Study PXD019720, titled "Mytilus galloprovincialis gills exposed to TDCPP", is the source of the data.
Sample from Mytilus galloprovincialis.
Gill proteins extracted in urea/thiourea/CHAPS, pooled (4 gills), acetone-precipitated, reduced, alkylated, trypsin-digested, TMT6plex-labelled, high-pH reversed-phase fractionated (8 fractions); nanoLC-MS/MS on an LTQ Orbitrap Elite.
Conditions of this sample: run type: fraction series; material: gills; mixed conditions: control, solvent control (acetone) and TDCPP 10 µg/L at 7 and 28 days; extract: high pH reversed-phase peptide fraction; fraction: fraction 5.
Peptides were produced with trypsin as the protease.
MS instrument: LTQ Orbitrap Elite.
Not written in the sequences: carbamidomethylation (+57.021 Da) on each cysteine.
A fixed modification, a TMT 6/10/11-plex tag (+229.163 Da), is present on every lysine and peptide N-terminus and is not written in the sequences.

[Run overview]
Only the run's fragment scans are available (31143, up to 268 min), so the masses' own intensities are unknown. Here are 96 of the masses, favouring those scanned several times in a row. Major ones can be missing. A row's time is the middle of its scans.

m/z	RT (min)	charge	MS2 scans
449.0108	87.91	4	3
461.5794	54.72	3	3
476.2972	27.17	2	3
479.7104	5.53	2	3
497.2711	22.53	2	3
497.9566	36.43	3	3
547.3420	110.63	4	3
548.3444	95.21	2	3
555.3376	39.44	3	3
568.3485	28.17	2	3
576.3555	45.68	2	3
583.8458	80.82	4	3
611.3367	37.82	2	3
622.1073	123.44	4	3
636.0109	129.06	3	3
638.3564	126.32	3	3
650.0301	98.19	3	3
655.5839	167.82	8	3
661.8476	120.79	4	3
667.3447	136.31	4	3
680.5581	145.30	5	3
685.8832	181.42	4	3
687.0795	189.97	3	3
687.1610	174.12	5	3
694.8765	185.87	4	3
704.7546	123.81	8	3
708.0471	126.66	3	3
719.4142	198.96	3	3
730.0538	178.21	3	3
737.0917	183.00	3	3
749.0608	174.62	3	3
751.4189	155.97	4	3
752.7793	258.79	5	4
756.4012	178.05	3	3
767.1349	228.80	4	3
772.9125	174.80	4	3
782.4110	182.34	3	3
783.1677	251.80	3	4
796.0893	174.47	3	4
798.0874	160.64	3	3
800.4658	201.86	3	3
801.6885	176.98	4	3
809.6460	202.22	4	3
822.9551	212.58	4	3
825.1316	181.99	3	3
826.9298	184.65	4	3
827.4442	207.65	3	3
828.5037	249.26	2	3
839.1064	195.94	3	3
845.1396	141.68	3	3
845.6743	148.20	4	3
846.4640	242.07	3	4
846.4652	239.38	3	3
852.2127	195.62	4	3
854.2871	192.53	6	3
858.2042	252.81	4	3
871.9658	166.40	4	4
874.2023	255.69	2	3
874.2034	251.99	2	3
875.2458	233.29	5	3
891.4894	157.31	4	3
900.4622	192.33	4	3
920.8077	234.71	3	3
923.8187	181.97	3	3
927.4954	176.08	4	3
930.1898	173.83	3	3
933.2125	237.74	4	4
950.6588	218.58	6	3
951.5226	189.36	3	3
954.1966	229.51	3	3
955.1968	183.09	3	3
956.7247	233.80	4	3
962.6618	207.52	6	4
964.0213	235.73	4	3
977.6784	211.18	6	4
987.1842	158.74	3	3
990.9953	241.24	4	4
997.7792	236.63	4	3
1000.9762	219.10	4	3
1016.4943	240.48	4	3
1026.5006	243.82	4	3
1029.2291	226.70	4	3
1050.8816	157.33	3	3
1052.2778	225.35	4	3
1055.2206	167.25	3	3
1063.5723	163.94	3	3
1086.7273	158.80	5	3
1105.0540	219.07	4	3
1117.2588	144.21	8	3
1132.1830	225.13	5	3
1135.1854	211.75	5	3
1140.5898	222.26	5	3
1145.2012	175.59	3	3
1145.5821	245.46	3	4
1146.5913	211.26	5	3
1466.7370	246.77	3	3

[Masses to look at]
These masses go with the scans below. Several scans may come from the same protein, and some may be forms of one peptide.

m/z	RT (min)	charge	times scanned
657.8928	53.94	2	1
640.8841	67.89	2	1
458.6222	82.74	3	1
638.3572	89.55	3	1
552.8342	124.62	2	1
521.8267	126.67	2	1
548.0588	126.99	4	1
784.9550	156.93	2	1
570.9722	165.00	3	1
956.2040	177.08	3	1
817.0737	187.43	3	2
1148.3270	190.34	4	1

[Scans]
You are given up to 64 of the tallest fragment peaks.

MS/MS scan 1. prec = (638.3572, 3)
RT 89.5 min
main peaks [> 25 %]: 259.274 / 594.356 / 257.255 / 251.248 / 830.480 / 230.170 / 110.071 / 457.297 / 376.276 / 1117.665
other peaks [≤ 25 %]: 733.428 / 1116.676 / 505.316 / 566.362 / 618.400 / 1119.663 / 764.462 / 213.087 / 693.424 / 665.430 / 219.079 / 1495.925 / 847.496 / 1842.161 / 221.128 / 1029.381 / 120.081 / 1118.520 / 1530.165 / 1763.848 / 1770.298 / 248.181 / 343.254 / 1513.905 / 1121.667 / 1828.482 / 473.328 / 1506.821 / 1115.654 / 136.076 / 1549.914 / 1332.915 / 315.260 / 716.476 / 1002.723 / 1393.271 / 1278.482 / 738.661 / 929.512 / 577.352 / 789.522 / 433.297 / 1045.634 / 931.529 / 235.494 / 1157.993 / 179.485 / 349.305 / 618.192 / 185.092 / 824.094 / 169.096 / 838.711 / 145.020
Labelled peaks: 376.276: y1+, 505.316: y2+, 618.400: y3+, 733.428: y4+, 830.480: y5+, 931.529: y6+, 343.254: b1+, 457.297: b2+, 594.356: b3+, 693.424: b4+, 764.462: b5+, 847.496: b6-CH4SO+, 315.260: a1+, 566.362: a3+, 665.430: a4+, 110.071: imm(H), 230.170: tag ion
Candidate: INHVAM(ox)ATPDIEK
Probability: 99%

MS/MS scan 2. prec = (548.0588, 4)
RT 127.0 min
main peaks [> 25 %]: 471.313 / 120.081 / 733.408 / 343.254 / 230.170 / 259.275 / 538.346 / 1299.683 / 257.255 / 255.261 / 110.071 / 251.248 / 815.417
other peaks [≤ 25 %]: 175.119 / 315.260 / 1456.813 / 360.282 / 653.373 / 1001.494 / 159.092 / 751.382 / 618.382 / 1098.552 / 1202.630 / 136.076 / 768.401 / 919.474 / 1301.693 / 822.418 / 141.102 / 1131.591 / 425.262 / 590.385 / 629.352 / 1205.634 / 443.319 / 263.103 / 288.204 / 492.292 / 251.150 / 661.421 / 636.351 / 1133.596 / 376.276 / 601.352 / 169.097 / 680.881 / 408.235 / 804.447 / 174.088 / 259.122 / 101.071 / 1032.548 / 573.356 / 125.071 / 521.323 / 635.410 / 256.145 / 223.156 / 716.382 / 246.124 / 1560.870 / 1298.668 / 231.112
Labelled peaks: 175.119: y1+, 288.204: y2+, 425.262: y3+, 538.346: y4+, 653.373: y5+, 768.401: y6+, 1456.813: y10+, 343.254: b1+, 471.313: b2+, 618.382: b3+, 733.408: b4+, 408.235: y3-NH3+, 521.323: y4-NH3+, 636.351: y5-NH3+, 601.352: b3-NH3+, 716.382: b4-NH3+, 315.260: a1+, 443.319: a2+, 590.385: a3+, 141.102: internal PA-CO, 169.097: internal PA, 223.156: internal LH-CO, 251.150: internal LH, 263.103: internal FD, 751.382: internal YKDD, 804.447: internal PAYKD, 919.474: internal PAYKDD, 101.071: imm(Q), 110.071: imm(H), 120.081: imm(F), 136.076: imm(Y), 230.170: tag ion
Candidate: IQFDPAYKDDLHIR
Probability: 99%

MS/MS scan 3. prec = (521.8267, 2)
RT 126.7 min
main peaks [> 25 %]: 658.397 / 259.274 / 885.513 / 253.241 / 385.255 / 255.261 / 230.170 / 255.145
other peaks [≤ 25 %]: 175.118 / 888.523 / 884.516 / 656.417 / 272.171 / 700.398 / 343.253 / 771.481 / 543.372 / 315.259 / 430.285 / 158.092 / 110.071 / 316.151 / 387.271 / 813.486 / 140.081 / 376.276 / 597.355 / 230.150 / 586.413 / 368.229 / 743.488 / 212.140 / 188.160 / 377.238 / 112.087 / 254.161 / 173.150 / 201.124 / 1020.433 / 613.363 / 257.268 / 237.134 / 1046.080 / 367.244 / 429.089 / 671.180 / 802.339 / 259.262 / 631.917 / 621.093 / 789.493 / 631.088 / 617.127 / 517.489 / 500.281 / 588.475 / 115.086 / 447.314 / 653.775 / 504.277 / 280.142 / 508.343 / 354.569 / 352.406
Labelled peaks: 175.118: y1+, 272.171: y2+, 385.255: y3+, 500.281: y4+, 613.363: y5+, 700.398: y6+, 343.253: b1+, 430.285: b2+, 543.372: b3+, 658.397: b4+, 771.481: b5+, 158.092: y1-NH3+, 254.161: y2-H2O+, 255.145: y2-NH3+, 367.244: y3-H2O+, 368.229: y3-NH3+, 315.259: a1+, 743.488: a5+, 201.124: internal SL, 316.151: internal SLD, 112.087: imm(R-NH3), 230.170: tag ion
Candidate: ISLDLPR
Probability: 99%

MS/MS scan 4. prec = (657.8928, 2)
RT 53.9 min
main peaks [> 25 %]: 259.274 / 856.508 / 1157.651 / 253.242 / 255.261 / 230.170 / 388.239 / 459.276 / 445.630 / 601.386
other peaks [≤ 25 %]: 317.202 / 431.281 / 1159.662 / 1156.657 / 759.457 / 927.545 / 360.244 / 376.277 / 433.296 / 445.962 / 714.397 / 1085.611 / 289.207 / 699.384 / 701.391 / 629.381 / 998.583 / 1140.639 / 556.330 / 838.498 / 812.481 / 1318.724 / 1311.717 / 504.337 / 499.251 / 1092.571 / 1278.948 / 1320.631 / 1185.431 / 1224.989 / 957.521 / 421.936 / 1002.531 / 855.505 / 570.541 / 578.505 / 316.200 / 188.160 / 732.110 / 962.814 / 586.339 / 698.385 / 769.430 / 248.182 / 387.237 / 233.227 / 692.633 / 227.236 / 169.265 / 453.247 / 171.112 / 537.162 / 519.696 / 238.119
Labelled peaks: 376.277: y1+, 433.296: y2+, 504.337: y3+, 601.386: y4+, 759.457: y6+, 856.508: y7+, 927.545: y8+, 998.583: y9+, 317.202: b1+, 388.239: b2+, 459.276: b3+, 556.330: b4+, 714.397: b6+, 838.498: y7-H2O+, 289.207: a1+, 360.244: a2+, 431.281: a3+, 230.170: tag ion
Candidate: SAAPTGPAGK
Probability: 99%

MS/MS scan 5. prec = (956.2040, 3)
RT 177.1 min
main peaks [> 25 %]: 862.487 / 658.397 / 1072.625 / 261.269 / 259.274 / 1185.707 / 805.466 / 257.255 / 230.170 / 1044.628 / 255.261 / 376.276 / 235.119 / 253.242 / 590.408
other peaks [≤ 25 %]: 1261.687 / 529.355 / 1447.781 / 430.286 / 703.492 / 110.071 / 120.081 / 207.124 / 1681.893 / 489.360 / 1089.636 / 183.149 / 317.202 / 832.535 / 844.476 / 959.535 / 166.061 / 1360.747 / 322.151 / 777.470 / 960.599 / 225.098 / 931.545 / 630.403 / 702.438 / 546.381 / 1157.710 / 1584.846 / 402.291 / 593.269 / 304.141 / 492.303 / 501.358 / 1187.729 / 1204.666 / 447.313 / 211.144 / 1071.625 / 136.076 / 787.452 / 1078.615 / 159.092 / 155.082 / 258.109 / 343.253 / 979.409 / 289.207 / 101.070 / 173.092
Labelled peaks: 376.276: y1+, 489.360: y2+, 590.408: y3+, 703.492: y4+, 832.535: y5+, 960.599: y6+, 1089.636: y7+, 1204.666: y8+, 1261.687: y9+, 1360.747: y10+, 1447.781: y11+, 1584.846: y12+, 1681.893: y13+, 317.202: b1+, 430.286: b2+, 529.355: b3+, 658.397: b4+, 805.466: b5+, 862.487: b6+, 959.535: b7+, 1072.625: b8+, 1185.707: b9+, 1071.625: y7-H2O+, 787.452: b5-H2O+, 844.476: b6-H2O+, 289.207: a1+, 402.291: a2+, 501.358: a3+, 630.403: a4+, 777.470: a5+, 931.545: a7+, 1044.628: a8+, 1157.710: a9+, 155.082: internal GP, 183.149: internal PI-CO, 207.124: internal PH-CO, 211.144: internal PI, 225.098: internal HS, 235.119: internal PH, 258.109: internal EQ, 304.141: internal PHS-H2O, 322.151: internal PHS, 593.269: internal PHSVGD, 101.070: imm(Q), 110.071: imm(H), 120.081: imm(F), 230.170: tag ion
Candidate: SLVEFGPILPHSVGDEQEITIK
Probability: 99%

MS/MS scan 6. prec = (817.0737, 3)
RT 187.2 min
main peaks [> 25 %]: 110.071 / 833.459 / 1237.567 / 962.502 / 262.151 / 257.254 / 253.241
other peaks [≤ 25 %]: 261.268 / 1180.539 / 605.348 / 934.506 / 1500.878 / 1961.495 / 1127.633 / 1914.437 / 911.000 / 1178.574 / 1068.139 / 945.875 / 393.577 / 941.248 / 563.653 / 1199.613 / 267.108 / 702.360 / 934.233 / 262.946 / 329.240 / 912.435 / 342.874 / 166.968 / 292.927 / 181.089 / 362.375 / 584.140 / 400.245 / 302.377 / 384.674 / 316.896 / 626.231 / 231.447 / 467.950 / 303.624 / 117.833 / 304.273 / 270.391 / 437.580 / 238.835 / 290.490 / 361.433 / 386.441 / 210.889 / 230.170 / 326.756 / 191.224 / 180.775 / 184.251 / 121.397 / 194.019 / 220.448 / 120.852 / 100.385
Labelled peaks: 262.151: y2+, 1180.539: y11+, 1237.567: y12+, 329.240: b1+, 605.348: b3+, 833.459: b5+, 962.502: b6+, 934.506: a6+, 267.108: internal EH, 110.071: imm(H), 230.170: tag ion
Candidate: VFEIDEHIGCAMSGLIADSR
Probability: 90%

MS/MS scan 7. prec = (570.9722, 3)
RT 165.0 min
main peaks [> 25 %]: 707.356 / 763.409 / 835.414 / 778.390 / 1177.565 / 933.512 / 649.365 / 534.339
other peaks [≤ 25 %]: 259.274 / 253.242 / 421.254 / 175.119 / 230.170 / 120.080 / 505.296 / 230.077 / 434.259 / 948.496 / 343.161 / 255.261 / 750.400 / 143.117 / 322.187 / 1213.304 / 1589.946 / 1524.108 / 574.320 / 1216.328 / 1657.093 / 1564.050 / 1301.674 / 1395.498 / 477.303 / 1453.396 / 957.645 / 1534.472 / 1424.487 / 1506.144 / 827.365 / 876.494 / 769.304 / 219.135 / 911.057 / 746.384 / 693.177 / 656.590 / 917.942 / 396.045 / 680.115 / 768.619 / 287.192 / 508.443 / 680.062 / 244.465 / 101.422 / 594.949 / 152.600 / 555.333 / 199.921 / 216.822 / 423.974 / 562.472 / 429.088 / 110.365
Labelled peaks: 175.119: y1+, 322.187: y2+, 421.254: y3+, 534.339: y4+, 649.365: y5+, 763.409: y6+, 876.494: y7+, 933.512: y8+, 287.192: b1+, 434.259: b2+, 505.296: b3+, 707.356: b5+, 778.390: b6+, 835.414: b7+, 948.496: b8+, 1177.565: b10+, 746.384: y6-NH3+, 574.320: b4-H2O+, 477.303: a3+, 750.400: a6+, 230.077: internal ND, 343.161: internal IND, 120.080: imm(F), 230.170: tag ion
Candidate: GFASDAGINDLVFR
Probability: 99%

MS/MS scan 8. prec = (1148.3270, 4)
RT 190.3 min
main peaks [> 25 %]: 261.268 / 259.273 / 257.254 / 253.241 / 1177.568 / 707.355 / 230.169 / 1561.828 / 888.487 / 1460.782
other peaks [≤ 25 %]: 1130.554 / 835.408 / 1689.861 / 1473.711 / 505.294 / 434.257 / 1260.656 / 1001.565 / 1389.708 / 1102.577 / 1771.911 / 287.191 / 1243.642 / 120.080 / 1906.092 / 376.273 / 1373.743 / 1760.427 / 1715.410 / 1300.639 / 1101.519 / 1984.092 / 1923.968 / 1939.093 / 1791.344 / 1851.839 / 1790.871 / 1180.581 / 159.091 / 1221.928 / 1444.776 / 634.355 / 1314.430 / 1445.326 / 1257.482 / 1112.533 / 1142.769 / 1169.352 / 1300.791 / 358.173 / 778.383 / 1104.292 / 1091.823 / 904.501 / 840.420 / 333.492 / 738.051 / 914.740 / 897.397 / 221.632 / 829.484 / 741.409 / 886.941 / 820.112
Compared with scan 7, this peptide measures about 2879.38 Da heavier. Shared peaks include that scan's b1+, b2+, b3+, b5+, b6+, b7+ and b10+.
Labelled peaks: 376.273: y1+, 634.355: y3+, 904.501: y5+, 1260.656: y8+, 1373.743: y9+, 1460.782: y10+, 1561.828: y11+, 1689.861: y12+, 1102.577: y18++, 287.191: b1+, 434.257: b2+, 505.294: b3+, 707.355: b5+, 778.383: b6+, 835.408: b7+, 1177.568: b10+, 1389.708: b12+, 1300.639: b22++, 1130.554: y7-NH3+, 1243.642: y8-NH3+, 1771.911: y13-NH3+, 1790.871: b15-NH3+, 120.080: imm(F), 159.091: imm(W), 230.169: tag ion
Candidate: GFASDAGINDLVFRDYETWGVGSN(deam)VQTSLINENREEK
Probability: 55%
Competing matches: GFASDAGINDLVFRDYETWGVGSNVQTSLINENREEK picked at isotope +1 25%; GFASDAGINDLVFRDYETWGVGSNVQ(deam)TSLINENREEK 10%
Deamidation and a 13C precursor both add about 1 Da.

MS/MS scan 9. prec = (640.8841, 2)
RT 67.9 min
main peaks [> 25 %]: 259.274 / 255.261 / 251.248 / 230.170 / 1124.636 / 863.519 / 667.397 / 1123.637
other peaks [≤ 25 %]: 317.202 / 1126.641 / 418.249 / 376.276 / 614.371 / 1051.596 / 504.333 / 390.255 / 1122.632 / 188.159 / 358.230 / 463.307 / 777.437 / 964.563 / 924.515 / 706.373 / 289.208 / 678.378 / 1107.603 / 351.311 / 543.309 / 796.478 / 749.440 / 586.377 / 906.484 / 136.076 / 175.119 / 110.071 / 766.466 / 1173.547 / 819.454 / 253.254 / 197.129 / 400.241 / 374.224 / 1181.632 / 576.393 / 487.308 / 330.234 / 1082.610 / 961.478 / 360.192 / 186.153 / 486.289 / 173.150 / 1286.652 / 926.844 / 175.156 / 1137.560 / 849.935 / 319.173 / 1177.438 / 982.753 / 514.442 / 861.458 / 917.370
Labelled peaks: 376.276: y1+, 504.333: y2+, 667.397: y3+, 766.466: y4+, 863.519: y5+, 964.563: y6+, 317.202: b1+, 418.249: b2+, 614.371: b4+, 777.437: b5+, 749.440: y4-NH3+, 400.241: b2-H2O+, 289.208: a1+, 390.255: a2+, 487.308: a3+, 586.377: a4+, 360.192: internal PVY, 136.076: imm(Y), 230.170: tag ion
Candidate: STPVYQK
Probability: 99%

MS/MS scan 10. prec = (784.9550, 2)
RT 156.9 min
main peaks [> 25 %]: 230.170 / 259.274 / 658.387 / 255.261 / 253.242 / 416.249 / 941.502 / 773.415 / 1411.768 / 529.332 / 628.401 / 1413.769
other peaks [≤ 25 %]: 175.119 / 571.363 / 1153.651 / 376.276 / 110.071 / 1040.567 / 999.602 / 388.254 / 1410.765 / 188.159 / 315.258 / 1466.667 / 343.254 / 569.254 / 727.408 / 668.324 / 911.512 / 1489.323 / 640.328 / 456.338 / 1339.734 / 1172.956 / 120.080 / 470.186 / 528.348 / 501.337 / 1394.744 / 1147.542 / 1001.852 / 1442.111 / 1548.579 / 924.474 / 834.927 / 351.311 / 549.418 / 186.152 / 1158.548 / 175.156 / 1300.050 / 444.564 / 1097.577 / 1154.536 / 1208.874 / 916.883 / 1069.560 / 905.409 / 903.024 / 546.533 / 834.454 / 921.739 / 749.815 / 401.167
Labelled peaks: 175.119: y1+, 658.387: y6+, 773.415: y7+, 941.502: y9+, 1040.567: y10+, 1153.651: y11+, 416.249: b1+, 529.332: b2+, 628.401: b3+, 911.512: b6+, 1097.577: b8+, 924.474: y9-NH3+, 388.254: a1+, 501.337: a2+, 401.167: internal N(deam)GEV, 470.186: internal PAN(deam)GE, 569.254: internal PAN(deam)GEV, 230.170: tag ion
Candidate: WIVPAN(deam)GEVVVR
Probability: 99%

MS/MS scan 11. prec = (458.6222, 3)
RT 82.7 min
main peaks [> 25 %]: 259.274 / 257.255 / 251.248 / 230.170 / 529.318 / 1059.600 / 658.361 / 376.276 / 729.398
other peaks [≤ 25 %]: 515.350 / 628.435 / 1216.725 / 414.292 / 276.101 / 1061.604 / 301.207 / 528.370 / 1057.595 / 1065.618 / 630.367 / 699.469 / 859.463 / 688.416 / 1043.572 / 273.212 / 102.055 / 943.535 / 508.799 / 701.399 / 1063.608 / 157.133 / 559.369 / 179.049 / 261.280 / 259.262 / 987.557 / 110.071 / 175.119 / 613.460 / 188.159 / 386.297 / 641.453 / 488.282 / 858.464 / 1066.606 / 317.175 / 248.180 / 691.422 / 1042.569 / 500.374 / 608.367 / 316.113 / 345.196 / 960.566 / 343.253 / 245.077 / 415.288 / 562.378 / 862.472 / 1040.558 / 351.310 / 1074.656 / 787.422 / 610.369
Labelled peaks: 376.276: y1+, 960.566: y6+, 301.207: b1+, 414.292: b2+, 529.318: b3+, 658.361: b4+, 729.398: b5+, 515.350: y2-NH3+, 628.435: y3-NH3+, 699.469: y4-NH3+, 943.535: y6-NH3+, 273.212: a1+, 386.297: a2+, 630.367: a4+, 701.399: a5+, 316.113: internal DEA, 102.055: imm(E), 230.170: tag ion
Candidate: AIDEALRK
Probability: 98%

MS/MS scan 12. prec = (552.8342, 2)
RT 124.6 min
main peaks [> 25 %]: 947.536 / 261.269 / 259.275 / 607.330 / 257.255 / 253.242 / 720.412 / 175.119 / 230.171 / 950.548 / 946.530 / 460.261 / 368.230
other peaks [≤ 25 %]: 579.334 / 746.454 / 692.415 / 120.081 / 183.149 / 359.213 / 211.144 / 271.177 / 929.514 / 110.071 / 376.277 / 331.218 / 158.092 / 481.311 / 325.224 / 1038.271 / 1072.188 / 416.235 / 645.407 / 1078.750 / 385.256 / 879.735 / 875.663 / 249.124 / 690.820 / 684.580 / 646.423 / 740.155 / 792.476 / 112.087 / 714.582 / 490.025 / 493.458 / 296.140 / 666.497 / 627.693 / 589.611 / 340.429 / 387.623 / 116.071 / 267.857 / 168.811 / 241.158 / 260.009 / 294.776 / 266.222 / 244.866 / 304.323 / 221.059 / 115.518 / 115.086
Labelled peaks: 175.119: y1+, 385.256: y3+, 645.407: y5+, 746.454: y6+, 359.213: b1+, 460.261: b2+, 607.330: b3+, 720.412: b4+, 158.092: y1-NH3+, 271.177: y2-NH3+, 368.230: y3-NH3+, 481.311: y4-NH3+, 241.158: y4-NH3++, 331.218: a1+, 579.334: a3+, 692.415: a4+, 112.087: imm(R-NH3), 120.081: imm(F), 230.171: tag ion
Candidate: ETFLPLR
Probability: 90%

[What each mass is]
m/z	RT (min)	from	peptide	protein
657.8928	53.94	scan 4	SAAPTGPAGK	Hydrocephalus-inducing protein (A0A8B6ER63)
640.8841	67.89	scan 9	STPVYQK	Hydrocephalus-inducing protein (A0A8B6ER63)
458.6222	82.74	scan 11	AIDEALRK	Uncharacterized protein (A0A8B6GEI5)
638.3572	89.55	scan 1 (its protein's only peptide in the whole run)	INHVAM(ox)ATPDIEK	Methylmalonyl-CoA epimerase, mitochondrial (A0A8B6GJD7) (rests on one peptide)
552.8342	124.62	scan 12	ETFLPLR	Hydrocephalus-inducing protein (A0A8B6ER63)
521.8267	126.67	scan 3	ISLDLPR	Hydrocephalus-inducing protein (A0A8B6ER63)
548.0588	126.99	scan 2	IQFDPAYKDDLHIR	Hydrocephalus-inducing protein (A0A8B6ER63)
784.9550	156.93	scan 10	WIVPAN(deam)GEVVVR	Hydrocephalus-inducing protein (A0A8B6ER63)
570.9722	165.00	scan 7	GFASDAGINDLVFR	Neurofilament medium polypeptide (Neurofilament 3) (A0A8B6BJC2)
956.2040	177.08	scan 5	SLVEFGPILPHSVGDEQEITIK	Hydrocephalus-inducing protein (A0A8B6ER63)
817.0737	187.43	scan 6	VFEIDEHIGCAMSGLIADSR	Proteasome subunit alpha type (A0A8B6FI99)
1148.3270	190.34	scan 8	GFASDAGINDLVFRDYETWGVGSN(deam)VQTSLINENREEK (uncertain)	Neurofilament medium polypeptide (Neurofilament 3) (A0A8B6BJC2)

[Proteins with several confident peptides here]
- Scans 2, 3, 4, 5, 9, 10 and 12: 7 peptides of Hydrocephalus-inducing protein (MGAL_10B001985, A0A8B6ER63). These scans cover residues 447-453, 1122-1135, 1536-1542, 1894-1915, 2415-2424, 2628-2634 and 2807-2818 of its 3293 residues.
- Scans 7 and 8: 2 peptides of Neurofilament medium polypeptide (Neurofilament 3) (MGAL_10B066059, A0A8B6BJC2). These scans cover residues 660-696 of its 706 residues.